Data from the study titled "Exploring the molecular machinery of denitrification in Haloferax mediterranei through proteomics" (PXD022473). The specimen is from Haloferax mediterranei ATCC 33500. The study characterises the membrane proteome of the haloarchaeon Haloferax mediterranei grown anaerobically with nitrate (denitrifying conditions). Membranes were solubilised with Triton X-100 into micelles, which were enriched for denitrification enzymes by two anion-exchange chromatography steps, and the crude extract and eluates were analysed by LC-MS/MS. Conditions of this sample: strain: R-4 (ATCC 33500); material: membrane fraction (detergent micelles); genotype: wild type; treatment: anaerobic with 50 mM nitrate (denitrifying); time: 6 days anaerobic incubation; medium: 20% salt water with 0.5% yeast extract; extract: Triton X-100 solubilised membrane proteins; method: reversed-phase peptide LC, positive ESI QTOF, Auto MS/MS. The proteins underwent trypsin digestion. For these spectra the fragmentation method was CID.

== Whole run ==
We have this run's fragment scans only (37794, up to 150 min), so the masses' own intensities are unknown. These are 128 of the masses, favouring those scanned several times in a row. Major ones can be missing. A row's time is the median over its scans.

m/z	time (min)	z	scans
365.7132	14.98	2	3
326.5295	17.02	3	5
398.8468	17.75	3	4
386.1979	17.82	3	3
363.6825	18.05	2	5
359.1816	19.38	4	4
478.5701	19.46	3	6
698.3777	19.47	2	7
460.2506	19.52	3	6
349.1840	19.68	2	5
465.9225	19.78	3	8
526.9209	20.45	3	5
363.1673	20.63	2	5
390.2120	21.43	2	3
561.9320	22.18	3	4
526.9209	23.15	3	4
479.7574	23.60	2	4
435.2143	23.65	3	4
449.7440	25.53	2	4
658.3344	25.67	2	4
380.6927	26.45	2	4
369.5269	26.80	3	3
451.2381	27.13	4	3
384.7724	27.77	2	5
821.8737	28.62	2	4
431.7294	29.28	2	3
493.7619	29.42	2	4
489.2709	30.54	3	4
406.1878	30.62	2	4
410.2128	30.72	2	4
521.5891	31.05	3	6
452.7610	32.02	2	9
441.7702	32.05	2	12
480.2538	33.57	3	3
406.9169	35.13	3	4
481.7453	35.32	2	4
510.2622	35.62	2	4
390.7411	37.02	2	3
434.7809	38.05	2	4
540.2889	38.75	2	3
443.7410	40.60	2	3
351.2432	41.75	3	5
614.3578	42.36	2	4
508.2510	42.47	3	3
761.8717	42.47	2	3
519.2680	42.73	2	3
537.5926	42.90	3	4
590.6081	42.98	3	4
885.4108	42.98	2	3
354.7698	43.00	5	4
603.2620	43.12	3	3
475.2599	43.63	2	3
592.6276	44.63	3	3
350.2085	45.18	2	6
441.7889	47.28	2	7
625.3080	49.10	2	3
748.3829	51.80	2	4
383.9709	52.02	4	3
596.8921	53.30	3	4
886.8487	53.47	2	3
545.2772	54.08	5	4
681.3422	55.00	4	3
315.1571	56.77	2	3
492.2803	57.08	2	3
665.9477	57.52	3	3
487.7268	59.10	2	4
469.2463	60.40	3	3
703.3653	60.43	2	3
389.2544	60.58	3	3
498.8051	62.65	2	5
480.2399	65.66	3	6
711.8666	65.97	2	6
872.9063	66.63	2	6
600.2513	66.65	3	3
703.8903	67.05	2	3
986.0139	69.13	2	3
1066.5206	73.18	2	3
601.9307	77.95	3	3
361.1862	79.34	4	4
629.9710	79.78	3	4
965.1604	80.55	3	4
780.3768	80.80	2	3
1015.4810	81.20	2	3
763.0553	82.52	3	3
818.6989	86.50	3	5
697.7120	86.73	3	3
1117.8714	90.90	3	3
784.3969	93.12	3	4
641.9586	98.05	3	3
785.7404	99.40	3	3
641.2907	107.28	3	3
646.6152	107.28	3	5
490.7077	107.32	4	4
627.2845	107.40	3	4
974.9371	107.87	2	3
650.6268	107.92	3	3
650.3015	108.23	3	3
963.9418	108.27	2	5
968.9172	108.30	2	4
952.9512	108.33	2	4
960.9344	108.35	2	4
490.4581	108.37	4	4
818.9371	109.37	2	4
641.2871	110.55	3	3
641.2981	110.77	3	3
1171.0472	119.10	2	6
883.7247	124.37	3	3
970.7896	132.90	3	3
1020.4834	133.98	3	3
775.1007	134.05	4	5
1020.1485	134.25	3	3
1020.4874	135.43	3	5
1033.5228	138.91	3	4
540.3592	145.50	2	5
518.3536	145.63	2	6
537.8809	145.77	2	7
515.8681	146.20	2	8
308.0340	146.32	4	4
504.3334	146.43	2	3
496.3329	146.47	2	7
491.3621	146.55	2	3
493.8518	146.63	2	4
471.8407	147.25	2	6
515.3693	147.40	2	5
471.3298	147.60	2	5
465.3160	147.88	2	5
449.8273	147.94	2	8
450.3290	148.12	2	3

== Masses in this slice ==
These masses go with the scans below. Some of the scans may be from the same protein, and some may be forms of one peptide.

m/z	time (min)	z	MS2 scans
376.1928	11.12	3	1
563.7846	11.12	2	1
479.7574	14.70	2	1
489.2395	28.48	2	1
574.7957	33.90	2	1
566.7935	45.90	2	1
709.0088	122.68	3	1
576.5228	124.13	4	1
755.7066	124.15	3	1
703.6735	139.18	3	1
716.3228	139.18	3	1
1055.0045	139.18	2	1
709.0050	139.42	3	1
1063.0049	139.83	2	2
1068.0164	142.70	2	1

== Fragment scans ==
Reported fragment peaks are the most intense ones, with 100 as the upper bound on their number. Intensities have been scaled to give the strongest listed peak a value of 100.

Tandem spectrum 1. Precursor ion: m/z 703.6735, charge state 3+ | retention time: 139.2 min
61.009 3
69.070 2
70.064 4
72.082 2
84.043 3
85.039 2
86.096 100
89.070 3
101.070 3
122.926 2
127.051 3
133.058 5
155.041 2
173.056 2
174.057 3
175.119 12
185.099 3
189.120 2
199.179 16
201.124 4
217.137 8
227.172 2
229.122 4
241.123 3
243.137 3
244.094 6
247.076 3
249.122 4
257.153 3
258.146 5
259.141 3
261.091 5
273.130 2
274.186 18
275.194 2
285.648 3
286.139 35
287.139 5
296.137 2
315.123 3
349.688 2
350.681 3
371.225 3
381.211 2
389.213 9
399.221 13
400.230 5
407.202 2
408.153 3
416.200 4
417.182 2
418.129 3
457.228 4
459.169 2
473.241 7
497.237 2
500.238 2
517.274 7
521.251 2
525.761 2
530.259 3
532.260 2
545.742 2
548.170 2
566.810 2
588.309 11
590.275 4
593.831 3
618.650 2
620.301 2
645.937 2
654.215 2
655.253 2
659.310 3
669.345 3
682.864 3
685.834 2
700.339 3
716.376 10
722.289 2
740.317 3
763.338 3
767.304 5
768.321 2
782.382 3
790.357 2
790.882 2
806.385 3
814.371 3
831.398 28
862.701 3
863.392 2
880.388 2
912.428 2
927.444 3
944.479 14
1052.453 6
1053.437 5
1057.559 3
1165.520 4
Proposed peptides:
1. DGLIMEFMDILDQAQDVR (99%)
Protein: A-type ATP synthase subunit D (atpD, I3R1D4)
Labelled peaks: 72.082 Imm-V, 84.043 Imm-E-18, 86.096 Imm-L/I, 101.070 Imm-Q, 173.056 b2, 175.119 y1, 244.094 internal-DQ, 247.076 internal-MD, 258.146 a3, 259.141 y4^2, 261.091 internal-ME, 274.186 y2, 285.648 y5-18^2, 286.139 b3, 349.688 y6-18^2, 371.225 a4, 381.211 b4-18, 389.213 y3, 399.221 b4, 407.202 y7-18^2, 416.200 y7^2, 457.228 internal-DILD, 473.241 internal-MDIL, 500.238 y4-17, 517.274 y4, 530.259 b5, 588.309 y5, 659.310 b6, 716.376 y6, 806.385 b7, 814.371 y7-17, 831.398 y7, 912.428 y15^2, 927.444 y8-17, 944.479 y8, 1052.453 b9, 1057.559 y9, 1165.520 b10

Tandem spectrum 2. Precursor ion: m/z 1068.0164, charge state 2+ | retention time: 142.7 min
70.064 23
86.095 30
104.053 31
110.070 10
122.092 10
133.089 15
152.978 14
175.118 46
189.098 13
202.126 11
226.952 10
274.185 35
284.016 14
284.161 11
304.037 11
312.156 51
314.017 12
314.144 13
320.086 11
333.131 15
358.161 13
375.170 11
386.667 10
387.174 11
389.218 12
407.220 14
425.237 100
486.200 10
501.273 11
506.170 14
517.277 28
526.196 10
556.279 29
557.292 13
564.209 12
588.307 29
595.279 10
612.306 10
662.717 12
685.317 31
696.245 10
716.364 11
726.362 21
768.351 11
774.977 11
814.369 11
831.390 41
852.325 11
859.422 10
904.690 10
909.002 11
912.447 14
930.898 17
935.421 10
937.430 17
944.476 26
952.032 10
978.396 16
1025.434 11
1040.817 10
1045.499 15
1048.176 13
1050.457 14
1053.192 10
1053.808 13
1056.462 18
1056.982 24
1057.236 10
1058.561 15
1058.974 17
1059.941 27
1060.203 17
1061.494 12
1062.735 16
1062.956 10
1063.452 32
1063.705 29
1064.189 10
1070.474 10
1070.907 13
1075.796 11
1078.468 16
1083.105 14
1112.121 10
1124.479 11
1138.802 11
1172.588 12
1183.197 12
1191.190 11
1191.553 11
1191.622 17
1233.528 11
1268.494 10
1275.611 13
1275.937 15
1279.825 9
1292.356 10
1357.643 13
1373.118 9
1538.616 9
Against scan 1, this peptide measures about 26.02 Da heavier. The peaks in common include that scan's y2, y3, y4, y5, y6, y7, y8 and y15^2. Shifted by that mass: that scan's b3 to 312.156, b4 to 425.237, b5 to 556.279, b6 to 685.317, b9 to 1078.468.
Proposed peptides:
1. [+26.0157]-DGLIMEFMDILDQAQDVR (90%)
Protein: A-type ATP synthase subunit D (atpD, I3R1D4)
Labelled peaks: 86.095 Imm-L/I, 104.053 Imm-M, 175.118 y1, 274.185 y2, 284.161 a3, 312.156 b3, 389.218 y3, 425.237 b4, 517.277 y4, 556.279 b5, 588.307 y5, 685.317 b6, 716.364 y6, 814.369 b7-18, 831.390 y7, 912.447 y15^2, 944.476 y8, 1050.457 a9, 1078.468 b9, 1172.588 y10, 1191.553 b10

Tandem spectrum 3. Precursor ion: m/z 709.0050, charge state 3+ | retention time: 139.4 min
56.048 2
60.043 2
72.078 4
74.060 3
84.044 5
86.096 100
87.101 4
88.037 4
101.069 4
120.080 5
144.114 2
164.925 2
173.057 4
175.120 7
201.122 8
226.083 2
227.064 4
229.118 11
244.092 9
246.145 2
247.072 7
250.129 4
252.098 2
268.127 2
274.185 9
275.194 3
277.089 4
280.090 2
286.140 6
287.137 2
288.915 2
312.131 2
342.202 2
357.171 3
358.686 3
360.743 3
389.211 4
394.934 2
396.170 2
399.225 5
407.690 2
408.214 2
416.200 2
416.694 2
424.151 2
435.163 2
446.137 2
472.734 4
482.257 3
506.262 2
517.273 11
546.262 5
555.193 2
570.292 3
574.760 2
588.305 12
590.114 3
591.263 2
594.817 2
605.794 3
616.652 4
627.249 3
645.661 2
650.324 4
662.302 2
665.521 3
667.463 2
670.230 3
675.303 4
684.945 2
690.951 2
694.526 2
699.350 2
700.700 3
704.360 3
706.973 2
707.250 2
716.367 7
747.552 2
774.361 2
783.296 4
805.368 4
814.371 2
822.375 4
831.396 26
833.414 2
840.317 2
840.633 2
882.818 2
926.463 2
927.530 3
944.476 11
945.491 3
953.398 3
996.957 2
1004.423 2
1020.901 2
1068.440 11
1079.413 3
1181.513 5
Compared with scan 1, this peptide measures about 15.99 Da heavier. The peaks in common include that scan's y2, y3, y4, y5, y6, y7, y7^2 and y8. Shifted by that mass: that scan's b5 to 546.262, b6 to 675.303, b7 to 822.375, b9 to 1068.440, b10 to 1181.513.
Proposed peptides:
1. DGLIM[+15.9949]EFMDILDQAQDVR (99%)
Protein: A-type ATP synthase subunit D (atpD, I3R1D4)
Labelled peaks: 72.078 Imm-V, 84.044 Imm-E-18, 86.096 Imm-L/I, 120.080 Imm-F, 173.057 b2, 175.120 y1, 201.122 internal-DI-28, 229.118 internal-DI, 244.092 internal-DQ, 247.072 internal-MD, 268.127 b3-18, 274.185 y2, 286.140 b3, 342.202 internal-DIL, 358.686 y6^2, 389.211 y3, 399.225 b4, 407.690 y7-17^2, 416.200 y7^2, 424.151 internal-M[+15.9949]EF, 472.734 y8^2, 482.257 b5-64, 517.273 y4, 546.262 b5, 555.193 internal-M[+15.9949]EFM, 570.292 y5-18, 588.305 y5, 675.303 b6, 699.350 y6-17, 716.367 y6, 814.371 y7-17, 822.375 b7, 831.396 y7, 926.463 y8-18, 944.476 y8, 953.398 b8, 996.957 y17-17^2, 1068.440 b9, 1181.513 b10

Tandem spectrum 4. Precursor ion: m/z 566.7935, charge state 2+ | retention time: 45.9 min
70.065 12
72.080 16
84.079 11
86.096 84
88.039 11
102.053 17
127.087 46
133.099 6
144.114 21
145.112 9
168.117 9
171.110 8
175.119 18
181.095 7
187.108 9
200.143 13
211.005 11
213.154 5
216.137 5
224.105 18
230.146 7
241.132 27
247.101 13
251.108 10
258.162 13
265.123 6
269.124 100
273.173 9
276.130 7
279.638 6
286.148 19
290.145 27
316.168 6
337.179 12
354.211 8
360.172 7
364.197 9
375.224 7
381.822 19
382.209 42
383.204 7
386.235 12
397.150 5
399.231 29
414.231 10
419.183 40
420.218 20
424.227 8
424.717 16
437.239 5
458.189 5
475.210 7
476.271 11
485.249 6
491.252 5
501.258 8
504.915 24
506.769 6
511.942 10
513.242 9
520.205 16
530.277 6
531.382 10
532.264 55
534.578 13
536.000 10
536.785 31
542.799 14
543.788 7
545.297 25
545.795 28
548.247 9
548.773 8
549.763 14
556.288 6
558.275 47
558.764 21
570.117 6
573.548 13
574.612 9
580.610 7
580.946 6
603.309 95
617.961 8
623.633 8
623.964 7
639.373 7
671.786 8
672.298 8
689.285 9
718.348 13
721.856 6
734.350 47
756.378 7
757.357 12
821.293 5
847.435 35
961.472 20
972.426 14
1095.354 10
Proposed peptides:
1. K[+43.0058]NLMAIEDR (90%)
Protein: A-type ATP synthase subunit D (atpD, I3R1D4)
Labelled peaks: 86.096 Imm-L/I, 88.039 Imm-D, 102.053 Imm-E, 144.114 a1, 175.119 y1, 269.124 b2-17, 286.148 b2, 290.145 y2, 316.168 internal-LMA, 382.209 b3-17, 399.231 b3, 419.183 y3, 424.227 y7^2, 513.242 b4-17, 530.277 b4, 532.264 y4, 558.275 prec-17^2, 603.309 y5, 734.350 y6, 847.435 y7, 961.472 y8

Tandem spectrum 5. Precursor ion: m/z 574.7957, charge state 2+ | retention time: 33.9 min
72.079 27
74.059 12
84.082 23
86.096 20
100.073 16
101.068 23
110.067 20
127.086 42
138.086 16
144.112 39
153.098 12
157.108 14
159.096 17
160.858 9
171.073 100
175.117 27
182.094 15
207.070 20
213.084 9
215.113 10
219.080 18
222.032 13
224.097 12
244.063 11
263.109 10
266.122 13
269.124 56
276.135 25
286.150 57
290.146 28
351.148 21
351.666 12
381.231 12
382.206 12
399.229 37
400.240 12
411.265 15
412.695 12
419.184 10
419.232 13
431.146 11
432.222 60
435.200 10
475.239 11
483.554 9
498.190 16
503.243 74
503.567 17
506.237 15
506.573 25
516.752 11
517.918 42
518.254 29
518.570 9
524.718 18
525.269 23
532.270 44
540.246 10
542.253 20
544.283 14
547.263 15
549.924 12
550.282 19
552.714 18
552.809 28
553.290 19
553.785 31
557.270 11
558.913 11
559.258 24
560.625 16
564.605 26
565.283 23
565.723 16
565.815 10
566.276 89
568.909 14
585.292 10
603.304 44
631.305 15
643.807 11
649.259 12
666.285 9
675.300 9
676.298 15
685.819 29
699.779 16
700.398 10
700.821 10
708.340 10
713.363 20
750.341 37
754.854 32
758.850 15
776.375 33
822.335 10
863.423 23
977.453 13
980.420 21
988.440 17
Compared with scan 4, this peptide measures about 16.00 Da heavier. Shared peaks include that scan's b2, b3, y1, y2, y3, y4 and y5. Moved by the same mass, divided by the ion's charge: scan 4's y6 to 750.341, y7 to 863.423, y7^2 to 432.222.
Proposed peptides:
1. K[+43.0058]NLM[+15.9949]AIEDR (90%)
Protein: A-type ATP synthase subunit D (atpD, I3R1D4)
Labelled peaks: 86.096 Imm-L/I, 144.112 a1, 157.108 y1-18, 175.117 y1, 269.124 b2-17, 286.150 b2, 290.146 y2, 381.231 b3-18, 382.206 b3-17, 399.229 b3, 419.184 y3, 432.222 y7^2, 532.270 y4, 566.276 prec-17^2, 585.292 y5-18, 603.304 y5, 713.363 b6-17, 750.341 y6, 863.423 y7, 977.453 y8

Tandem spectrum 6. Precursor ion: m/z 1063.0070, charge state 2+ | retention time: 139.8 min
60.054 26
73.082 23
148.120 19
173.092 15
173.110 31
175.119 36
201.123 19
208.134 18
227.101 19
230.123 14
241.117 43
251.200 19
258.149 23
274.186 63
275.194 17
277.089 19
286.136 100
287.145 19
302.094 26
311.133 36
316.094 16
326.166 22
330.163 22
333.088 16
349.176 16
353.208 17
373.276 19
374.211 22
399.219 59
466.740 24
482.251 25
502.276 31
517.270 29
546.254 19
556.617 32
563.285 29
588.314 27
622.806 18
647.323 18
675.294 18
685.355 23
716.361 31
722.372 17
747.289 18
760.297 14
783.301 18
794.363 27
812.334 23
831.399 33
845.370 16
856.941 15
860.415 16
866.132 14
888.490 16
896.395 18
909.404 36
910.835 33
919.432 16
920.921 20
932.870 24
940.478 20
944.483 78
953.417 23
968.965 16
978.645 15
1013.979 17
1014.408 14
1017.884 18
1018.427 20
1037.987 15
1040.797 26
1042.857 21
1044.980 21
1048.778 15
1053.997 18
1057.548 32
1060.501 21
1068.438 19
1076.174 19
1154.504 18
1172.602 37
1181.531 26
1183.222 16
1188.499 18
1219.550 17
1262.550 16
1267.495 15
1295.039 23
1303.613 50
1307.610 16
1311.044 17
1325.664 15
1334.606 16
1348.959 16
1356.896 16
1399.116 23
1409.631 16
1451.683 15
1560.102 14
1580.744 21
Same neutral mass as scan 3, in a different charge state and at about the same time. The peaks in common include that scan's b10, y1, y2, y4, y5, y6, y7 and y8.
Proposed peptides:
1. DGLIM[+15.9949]EFMDILDQAQDVR (99%)
Protein: A-type ATP synthase subunit D (atpD, I3R1D4)
Labelled peaks: 175.119 y1, 258.149 a3, 274.186 y2, 286.136 b3, 374.211 internal-LIM[+15.9949], 399.219 b4, 517.270 y4, 546.254 b5, 588.314 y5, 675.294 b6, 716.361 y6, 831.399 y7, 944.483 y8, 953.417 b8, 1053.997 prec-18^2, 1057.548 y9, 1068.438 b9, 1172.602 y10, 1181.531 b10, 1303.613 y11, 1409.631 b12

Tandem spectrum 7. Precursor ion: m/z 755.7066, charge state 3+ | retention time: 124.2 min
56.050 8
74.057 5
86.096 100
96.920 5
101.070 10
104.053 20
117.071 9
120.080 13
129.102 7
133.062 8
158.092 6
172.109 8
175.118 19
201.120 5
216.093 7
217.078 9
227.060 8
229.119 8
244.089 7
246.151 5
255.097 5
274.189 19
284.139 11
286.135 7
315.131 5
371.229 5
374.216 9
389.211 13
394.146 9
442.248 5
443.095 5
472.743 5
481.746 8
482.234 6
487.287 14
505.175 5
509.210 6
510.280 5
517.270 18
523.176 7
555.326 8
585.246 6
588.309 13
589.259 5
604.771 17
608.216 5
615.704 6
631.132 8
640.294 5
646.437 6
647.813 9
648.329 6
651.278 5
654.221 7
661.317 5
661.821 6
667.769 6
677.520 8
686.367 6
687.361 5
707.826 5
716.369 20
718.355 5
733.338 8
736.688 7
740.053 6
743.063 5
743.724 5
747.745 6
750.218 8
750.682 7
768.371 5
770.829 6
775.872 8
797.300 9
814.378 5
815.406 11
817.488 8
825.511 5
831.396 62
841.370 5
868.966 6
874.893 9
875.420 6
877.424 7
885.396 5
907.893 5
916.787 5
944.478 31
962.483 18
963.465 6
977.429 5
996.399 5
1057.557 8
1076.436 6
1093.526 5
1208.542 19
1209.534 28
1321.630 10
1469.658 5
Compared with scan 1, the neutral mass is about 156.10 Da heavier. Shared peaks include that scan's y2, y3, y4, y5, y6, y7, y8 and y9. Moved by the same mass: scan 1's b3 to 442.248 (b4 here), b4 to 555.326 (b5 here), b5 to 686.367 (b6 here), b6 to 815.406 (b7 here), b7 to 962.483 (b8 here).
Proposed peptides:
1. RDGLIMEFMDILDQAQDVR (99%)
Protein: A-type ATP synthase subunit D (atpD, I3R1D4)
Labelled peaks: 86.096 Imm-L/I, 101.070 Imm-Q, 104.053 Imm-M, 120.080 Imm-F, 158.092 y1-17, 175.118 y1, 229.119 internal-DI, 274.189 y2, 315.131 internal-DQA, 389.211 y3, 394.146 internal-FMD, 442.248 b4, 472.743 y8^2, 481.746 b8^2, 517.270 y4, 555.326 b5, 588.309 y5, 604.771 b10^2, 661.317 b11^2, 661.821 b11^2 M+1, 686.367 b6, 716.369 y6, 814.378 y7-17, 815.406 b7, 831.396 y7, 944.478 y8, 962.483 b8, 1057.557 y9, 1093.526 b9, 1208.542 b10, 1321.630 b11

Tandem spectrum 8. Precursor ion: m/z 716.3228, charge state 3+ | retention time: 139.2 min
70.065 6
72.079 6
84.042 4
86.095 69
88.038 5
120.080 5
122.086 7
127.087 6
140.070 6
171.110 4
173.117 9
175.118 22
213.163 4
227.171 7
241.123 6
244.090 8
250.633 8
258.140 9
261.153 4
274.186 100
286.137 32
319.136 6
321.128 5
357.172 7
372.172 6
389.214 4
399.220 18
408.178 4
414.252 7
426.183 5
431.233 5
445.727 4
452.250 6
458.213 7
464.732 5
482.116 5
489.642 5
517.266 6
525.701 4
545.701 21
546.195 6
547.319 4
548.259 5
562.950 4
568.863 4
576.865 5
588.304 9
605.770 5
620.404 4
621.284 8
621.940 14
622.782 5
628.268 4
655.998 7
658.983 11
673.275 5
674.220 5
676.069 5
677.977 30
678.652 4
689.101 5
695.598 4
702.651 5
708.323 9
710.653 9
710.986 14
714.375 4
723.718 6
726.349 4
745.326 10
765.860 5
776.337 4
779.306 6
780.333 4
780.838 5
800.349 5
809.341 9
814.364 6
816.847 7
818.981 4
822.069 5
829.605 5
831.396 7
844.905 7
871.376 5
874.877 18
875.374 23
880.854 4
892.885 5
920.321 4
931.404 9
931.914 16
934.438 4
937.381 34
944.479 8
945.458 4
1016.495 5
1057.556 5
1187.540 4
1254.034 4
Against scan 1, the neutral mass is about 37.95 Da heavier. The peaks in common include scan 1's y1, y2, y3, y4, y5, y7, y8 and y9. Shifted by that mass, divided by the ion's charge: that scan's y15^2 to 931.404.
Proposed peptides:
1. DGLIMEFMDILDQAQDVR, carrying a calcium ion in place of two protons (+37.947 Da) at an undetermined site (90%)
Protein: A-type ATP synthase subunit D (atpD, I3R1D4)
Labelled peaks: 72.079 Imm-V, 86.095 Imm-L/I, 88.038 a1, 120.080 Imm-F, 171.110 internal-GL, 175.118 y1, 244.090 internal-DQ, 258.140 a3, 274.186 y2, 286.137 b3, 357.172 internal-LDQ, 389.214 y3, 399.220 b4, 517.266 y4, 588.304 y5, 605.770 y10^2, 677.977 y17^3, 710.653 prec-17^3, 710.986 prec-17^3 M+1, 800.349 y13-18^2, 809.341 y13^2, 814.364 y7-17, 831.396 y7, 874.877 y14^2, 875.374 y14^2 M+1, 931.404 y15^2, 944.479 y8, 1057.556 y9

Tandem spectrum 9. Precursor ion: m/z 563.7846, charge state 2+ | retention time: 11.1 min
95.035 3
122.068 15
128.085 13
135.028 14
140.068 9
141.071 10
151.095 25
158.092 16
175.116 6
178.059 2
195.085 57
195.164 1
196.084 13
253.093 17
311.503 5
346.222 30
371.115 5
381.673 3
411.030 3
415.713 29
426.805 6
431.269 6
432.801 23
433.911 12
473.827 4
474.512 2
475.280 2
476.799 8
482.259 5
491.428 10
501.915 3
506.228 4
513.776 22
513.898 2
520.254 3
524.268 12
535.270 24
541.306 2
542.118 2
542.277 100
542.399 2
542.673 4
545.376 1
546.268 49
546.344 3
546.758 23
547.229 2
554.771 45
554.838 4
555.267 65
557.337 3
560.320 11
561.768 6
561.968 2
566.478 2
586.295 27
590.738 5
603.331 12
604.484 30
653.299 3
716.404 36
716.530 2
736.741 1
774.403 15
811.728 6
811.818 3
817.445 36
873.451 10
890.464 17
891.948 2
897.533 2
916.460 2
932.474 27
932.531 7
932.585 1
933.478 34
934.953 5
Proposed peptides:
1. GHDTLEQK[+43.0058]R (90%)
Protein: A-type ATP synthase subunit D (atpD, I3R1D4)
Labelled peaks: 158.092 y1-17, 175.116 y1, 195.085 b2, 346.222 y2, 506.228 b5-18, 535.270 y8^2, 554.771 prec-18^2, 555.267 prec-17^2, 586.295 y4-17, 603.331 y4, 653.299 b6, 716.404 y5, 817.445 y6, 932.474 y7

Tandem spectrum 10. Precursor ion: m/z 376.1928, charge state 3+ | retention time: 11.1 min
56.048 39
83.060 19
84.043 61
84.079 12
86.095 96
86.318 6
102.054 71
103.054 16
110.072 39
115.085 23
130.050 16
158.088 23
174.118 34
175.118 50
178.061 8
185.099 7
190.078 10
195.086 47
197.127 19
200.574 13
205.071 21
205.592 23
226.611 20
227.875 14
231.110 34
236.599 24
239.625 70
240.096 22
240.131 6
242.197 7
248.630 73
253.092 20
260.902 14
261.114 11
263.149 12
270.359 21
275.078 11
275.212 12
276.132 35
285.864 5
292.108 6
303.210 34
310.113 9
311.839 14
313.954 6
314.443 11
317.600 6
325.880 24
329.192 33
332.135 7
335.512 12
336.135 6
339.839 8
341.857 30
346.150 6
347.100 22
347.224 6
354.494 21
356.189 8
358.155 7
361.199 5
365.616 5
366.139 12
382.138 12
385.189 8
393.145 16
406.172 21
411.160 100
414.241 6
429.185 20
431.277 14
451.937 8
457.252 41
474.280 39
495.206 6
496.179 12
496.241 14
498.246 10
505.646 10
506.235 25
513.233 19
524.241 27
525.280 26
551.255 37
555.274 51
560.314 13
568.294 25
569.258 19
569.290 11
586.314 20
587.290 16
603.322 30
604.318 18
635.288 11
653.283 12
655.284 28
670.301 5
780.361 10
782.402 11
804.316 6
Same neutral mass as scan 9, in a different charge state and at about the same time. The peaks in common include that scan's b2, b6, y1 and y4.
Proposed peptides:
1. GHDTLEQK[+43.0058]R (90%)
Protein: A-type ATP synthase subunit D (atpD, I3R1D4)
Labelled peaks: 84.043 Imm-E-18, 86.095 Imm-L/I, 102.054 Imm-E, 110.072 Imm-H, 175.118 y1, 195.086 b2, 292.108 b3-18, 310.113 b3, 329.192 y2-17, 393.145 b4-18, 411.160 b4, 457.252 y3-17, 474.280 y3, 506.235 b5-18, 524.241 b5, 603.322 y4, 635.288 b6-18, 653.283 b6

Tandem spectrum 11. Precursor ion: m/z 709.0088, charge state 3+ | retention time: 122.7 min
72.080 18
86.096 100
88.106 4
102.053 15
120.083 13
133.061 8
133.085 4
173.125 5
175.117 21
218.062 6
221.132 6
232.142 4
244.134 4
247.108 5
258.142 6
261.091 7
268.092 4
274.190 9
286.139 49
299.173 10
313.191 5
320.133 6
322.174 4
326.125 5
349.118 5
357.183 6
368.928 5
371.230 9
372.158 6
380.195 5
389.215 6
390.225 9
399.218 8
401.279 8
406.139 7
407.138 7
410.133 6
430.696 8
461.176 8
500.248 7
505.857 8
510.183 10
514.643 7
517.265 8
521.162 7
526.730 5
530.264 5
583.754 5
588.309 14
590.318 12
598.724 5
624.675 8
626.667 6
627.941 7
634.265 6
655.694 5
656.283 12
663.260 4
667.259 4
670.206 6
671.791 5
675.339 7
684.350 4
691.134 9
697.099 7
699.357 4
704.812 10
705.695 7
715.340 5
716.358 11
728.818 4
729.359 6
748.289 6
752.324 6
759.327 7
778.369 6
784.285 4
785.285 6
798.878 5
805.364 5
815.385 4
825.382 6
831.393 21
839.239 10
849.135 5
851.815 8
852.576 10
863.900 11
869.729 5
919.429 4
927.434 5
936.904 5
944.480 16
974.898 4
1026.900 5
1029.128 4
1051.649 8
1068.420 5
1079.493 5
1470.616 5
Same neutral mass as scan 6, in a different charge state, but 17 min earlier. A modification may sit on another residue here, which would move the fragments between the two sites. Recurring here: scan 6's b9, y1, y2, y4, y5, y6, y7 and y8.
Proposed peptides:
1. DGLIMEFM[+15.9949]DILDQAQDVR (90%)
2. DGLIM[+15.9949]EFMDILDQAQDVR (10%)
Too few site-determining ions to place the modification firmly.
Protein: A-type ATP synthase subunit D (atpD, I3R1D4)
Labelled peaks, taking the likeliest candidate: 72.080 Imm-V, 86.096 Imm-L/I, 102.053 Imm-E, 120.083 Imm-F, 175.117 y1, 258.142 a3, 274.190 y2, 286.139 b3, 371.230 a4, 389.215 y3, 399.218 b4, 500.248 y4-17, 517.265 y4, 530.264 b5, 588.309 y5, 716.358 y6, 831.393 y7, 863.900 y14^2, 944.480 y8, 1068.420 b9

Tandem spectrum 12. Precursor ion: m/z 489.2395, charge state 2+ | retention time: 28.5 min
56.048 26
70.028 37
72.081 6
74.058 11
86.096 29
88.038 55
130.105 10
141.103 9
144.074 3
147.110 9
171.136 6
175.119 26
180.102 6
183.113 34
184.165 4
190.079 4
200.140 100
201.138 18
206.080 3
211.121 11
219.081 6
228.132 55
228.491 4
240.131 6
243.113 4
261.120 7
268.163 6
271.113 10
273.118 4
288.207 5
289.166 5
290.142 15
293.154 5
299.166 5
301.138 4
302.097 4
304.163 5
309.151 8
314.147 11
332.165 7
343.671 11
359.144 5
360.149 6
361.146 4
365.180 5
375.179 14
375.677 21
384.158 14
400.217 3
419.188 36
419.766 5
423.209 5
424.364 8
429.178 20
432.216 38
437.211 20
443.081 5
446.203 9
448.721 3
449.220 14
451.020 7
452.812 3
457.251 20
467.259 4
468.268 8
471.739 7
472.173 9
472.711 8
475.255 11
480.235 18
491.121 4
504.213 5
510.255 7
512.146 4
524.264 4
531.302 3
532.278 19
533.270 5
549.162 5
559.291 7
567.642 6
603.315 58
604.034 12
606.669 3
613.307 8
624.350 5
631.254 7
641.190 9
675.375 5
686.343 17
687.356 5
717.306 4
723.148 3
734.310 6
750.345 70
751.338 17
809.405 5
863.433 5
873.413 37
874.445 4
Against scan 5, this peptide measures about 171.11 Da lighter. Shared peaks include that scan's y1, y2, y3, y4, y5, y6, y7 and y7^2.
Proposed peptides:
1. NLM[+15.9949]AIEDR (99%)
Protein: A-type ATP synthase subunit D (atpD, I3R1D4)
Labelled peaks: 86.096 Imm-L/I, 175.119 y1, 200.140 a2, 219.081 internal-M[+15.9949]A, 228.132 b2, 273.118 y2-17, 290.142 y2, 293.154 y5-18^2, 332.165 internal-LM[+15.9949]A, 375.677 y6^2, 400.217 y7-64^2, 419.188 y3, 423.209 y7-18^2, 429.178 b4-17, 432.216 y7^2, 446.203 b4, 480.235 prec-18^2, 532.278 y4, 559.291 b5, 603.315 y5, 686.343 y6-64, 750.345 y6, 863.433 y7

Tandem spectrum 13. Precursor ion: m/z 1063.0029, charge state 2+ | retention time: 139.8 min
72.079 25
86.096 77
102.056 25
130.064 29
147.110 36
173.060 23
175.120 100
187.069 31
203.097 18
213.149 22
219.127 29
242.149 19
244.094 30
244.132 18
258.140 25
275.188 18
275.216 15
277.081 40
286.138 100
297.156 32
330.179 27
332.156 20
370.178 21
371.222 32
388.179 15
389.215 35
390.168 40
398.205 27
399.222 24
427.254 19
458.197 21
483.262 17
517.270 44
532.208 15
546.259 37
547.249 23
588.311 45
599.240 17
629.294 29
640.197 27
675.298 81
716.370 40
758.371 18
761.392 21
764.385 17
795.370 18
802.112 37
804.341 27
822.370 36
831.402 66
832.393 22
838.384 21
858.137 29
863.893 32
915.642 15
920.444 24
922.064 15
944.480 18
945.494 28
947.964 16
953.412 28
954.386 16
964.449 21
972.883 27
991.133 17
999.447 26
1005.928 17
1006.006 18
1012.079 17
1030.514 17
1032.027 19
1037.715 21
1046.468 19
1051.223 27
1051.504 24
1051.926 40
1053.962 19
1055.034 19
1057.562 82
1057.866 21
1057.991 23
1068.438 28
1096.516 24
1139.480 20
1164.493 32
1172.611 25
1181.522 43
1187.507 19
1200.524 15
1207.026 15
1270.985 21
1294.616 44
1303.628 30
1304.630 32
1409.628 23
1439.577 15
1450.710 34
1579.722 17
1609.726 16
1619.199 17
Same neutral mass as scan 3, at another charge and at about the same time. The peaks in common include that scan's b10, y1, y3, y4, y5, y6, y7 and y8.
Proposed peptides:
1. DGLIM[+15.9949]EFMDILDQAQDVR (99%)
Protein: A-type ATP synthase subunit D (atpD, I3R1D4)
Labelled peaks: 72.079 Imm-V, 86.096 Imm-L/I, 102.056 Imm-E, 175.120 y1, 244.094 internal-DQ, 258.140 a3, 286.138 b3, 389.215 y3, 390.168 internal-IM[+15.9949]E, 399.222 b4, 517.270 y4, 546.259 b5, 588.311 y5, 675.298 b6, 716.370 y6, 758.371 b7-64, 822.370 b7, 831.402 y7, 863.893 y14^2, 920.444 y15^2, 944.480 y8, 953.412 b8, 1057.562 y9, 1068.438 b9, 1172.611 y10, 1181.522 b10, 1294.616 b11, 1303.628 y11, 1304.630 y11 M+1, 1409.628 b12, 1450.710 y12, 1579.722 y13

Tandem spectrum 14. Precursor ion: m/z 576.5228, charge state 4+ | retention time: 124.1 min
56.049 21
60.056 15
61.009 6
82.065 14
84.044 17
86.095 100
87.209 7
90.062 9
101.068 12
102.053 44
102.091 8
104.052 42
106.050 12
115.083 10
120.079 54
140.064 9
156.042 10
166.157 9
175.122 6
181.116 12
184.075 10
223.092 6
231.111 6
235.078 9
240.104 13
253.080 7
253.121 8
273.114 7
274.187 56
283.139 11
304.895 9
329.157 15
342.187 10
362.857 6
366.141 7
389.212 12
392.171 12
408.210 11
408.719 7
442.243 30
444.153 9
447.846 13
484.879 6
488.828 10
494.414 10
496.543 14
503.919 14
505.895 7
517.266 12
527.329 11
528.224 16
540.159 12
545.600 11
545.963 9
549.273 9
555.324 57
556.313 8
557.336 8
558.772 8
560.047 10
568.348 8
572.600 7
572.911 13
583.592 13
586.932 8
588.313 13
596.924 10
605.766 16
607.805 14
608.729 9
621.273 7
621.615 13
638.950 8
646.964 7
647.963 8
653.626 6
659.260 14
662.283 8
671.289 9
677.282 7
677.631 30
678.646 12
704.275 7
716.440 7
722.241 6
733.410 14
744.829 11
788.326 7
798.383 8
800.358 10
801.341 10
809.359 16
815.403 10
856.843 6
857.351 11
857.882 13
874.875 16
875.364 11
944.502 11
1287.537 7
Relative to scan 7, the neutral mass is about 37.96 Da heavier. The peaks in common include that scan's b4, b5, b7, y1, y2, y3, y4 and y5.
Proposed peptides:
1. RDGLIMEFMDILDQAQDVR, carrying a potassium ion in place of a proton (+37.956 Da) at an undetermined site (90%)
Protein: A-type ATP synthase subunit D (atpD, I3R1D4)
Labelled peaks: 84.044 Imm-E-18, 86.095 Imm-L/I, 102.053 Imm-E, 104.052 Imm-M, 120.079 Imm-F, 175.122 y1, 274.187 y2, 329.157 b3, 389.212 y3, 408.210 b7^2, 442.243 b4, 517.266 y4, 527.329 a5, 555.324 b5, 588.313 y5, 605.766 y10^2, 662.283 y11-18^2, 671.289 y11^2, 744.829 y12^2, 798.383 b7-17, 800.358 y13-18^2, 809.359 y13^2, 815.403 b7, 874.875 y14^2

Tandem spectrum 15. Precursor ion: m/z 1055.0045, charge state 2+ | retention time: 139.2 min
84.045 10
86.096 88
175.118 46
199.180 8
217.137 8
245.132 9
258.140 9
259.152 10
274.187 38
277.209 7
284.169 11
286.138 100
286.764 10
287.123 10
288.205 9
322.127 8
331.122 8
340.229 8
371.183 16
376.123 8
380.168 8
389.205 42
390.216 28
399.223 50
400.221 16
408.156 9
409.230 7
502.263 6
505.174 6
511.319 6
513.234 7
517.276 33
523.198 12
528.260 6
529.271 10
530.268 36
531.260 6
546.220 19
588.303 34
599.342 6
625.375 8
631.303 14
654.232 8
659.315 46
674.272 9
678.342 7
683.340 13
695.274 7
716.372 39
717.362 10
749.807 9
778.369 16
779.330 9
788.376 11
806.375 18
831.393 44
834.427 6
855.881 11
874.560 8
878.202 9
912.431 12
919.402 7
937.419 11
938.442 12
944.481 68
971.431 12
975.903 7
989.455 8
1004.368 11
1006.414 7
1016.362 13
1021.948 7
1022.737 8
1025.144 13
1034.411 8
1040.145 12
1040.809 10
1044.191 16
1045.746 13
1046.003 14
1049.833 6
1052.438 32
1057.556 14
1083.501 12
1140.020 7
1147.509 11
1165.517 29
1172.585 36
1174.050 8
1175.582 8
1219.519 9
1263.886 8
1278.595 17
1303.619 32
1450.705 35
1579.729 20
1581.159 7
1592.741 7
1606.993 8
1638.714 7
Same neutral mass as scan 1, in a different charge state and at about the same time. Recurring here: that scan's y2, y4, y5, y6, y7, y8, y9 and y15^2.
Proposed peptides:
1. DGLIMEFMDILDQAQDVR (99%)
Protein: A-type ATP synthase subunit D (atpD, I3R1D4)
Labelled peaks: 84.045 Imm-E-18, 86.096 Imm-L/I, 175.118 y1, 217.137 internal-IM-28, 245.132 internal-IM, 258.140 a3, 274.187 y2, 286.138 b3, 399.223 b4, 408.156 internal-MEF, 517.276 y4, 530.268 b5, 588.303 y5, 659.315 b6, 716.372 y6, 788.376 b7-18, 806.375 b7, 831.393 y7, 855.881 y14^2, 912.431 y15^2, 919.402 b8-18, 937.419 b8, 944.481 y8, 1046.003 prec-18^2, 1052.438 b9, 1057.556 y9, 1147.509 b10-18, 1165.517 b10, 1172.585 y10, 1278.595 b11, 1303.619 y11, 1450.705 y12, 1579.729 y13, 1592.741 b14

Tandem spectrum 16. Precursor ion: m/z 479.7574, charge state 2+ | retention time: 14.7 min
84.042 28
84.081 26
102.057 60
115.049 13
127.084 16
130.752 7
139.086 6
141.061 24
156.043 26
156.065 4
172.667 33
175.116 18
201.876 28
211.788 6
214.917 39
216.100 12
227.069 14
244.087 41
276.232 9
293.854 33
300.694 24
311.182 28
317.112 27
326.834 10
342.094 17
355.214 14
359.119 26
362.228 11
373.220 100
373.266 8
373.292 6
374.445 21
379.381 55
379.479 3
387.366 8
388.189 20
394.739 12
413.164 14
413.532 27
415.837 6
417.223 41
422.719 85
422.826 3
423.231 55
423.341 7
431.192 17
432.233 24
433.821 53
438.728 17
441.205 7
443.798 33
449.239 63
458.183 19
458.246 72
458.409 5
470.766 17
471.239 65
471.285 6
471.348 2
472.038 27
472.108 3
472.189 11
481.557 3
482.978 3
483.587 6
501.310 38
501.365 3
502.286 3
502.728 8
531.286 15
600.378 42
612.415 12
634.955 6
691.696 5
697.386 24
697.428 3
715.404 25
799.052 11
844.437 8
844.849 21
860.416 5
Proposed peptides:
1. [+43.0058]-AEDVKPTR (85%)
Protein: A-type ATP synthase subunit D (atpD, I3R1D4)
Labelled peaks: 84.081 Imm-K-17, 115.049 b1, 175.116 y1, 216.100 a2, 244.087 b2, 300.694 y5^2, 355.214 y3-18, 359.119 b3, 373.220 y3, 422.719 y7^2, 458.183 b4, 471.239 prec-17^2, 501.310 y4, 600.378 y5, 697.386 y6-18, 715.404 y6, 844.437 y7

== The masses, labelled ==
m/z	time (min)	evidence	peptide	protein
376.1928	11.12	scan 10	GHDTLEQK[+43.0058]R	atpD
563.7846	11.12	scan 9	GHDTLEQK[+43.0058]R	atpD
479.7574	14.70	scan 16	[+43.0058]-AEDVKPTR	atpD
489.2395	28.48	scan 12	NLM[+15.9949]AIEDR	atpD
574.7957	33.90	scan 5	K[+43.0058]NLM[+15.9949]AIEDR	atpD
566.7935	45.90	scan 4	K[+43.0058]NLMAIEDR	atpD
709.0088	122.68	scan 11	DGLIMEFM[+15.9949]DILDQAQDVR (site uncertain)	atpD
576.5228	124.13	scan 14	RDGLIMEFMDILDQAQDVR with a potassium ion in place of a proton (+37.956 Da) (unlocalised)	atpD
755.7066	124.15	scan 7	RDGLIMEFMDILDQAQDVR	atpD
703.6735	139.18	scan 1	DGLIMEFMDILDQAQDVR	atpD
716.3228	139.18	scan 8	DGLIMEFMDILDQAQDVR plus a calcium ion in place of two protons (+37.947 Da), site not determined	atpD
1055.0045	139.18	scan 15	DGLIMEFMDILDQAQDVR	atpD
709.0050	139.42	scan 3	DGLIM[+15.9949]EFMDILDQAQDVR	atpD
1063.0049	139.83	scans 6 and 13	DGLIM[+15.9949]EFMDILDQAQDVR	atpD
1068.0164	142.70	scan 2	[+26.0157]-DGLIMEFMDILDQAQDVR	atpD

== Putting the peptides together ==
- Scans 1, 2, 3, 4, 5, 6, 7, 8, 9, 10, 11, 12, 13, 14, 15 and 16: 6 peptides of A-type ATP synthase subunit D (atpD, I3R1D4). These scans cover residues 2-18 and 25-51 of its 228 residues.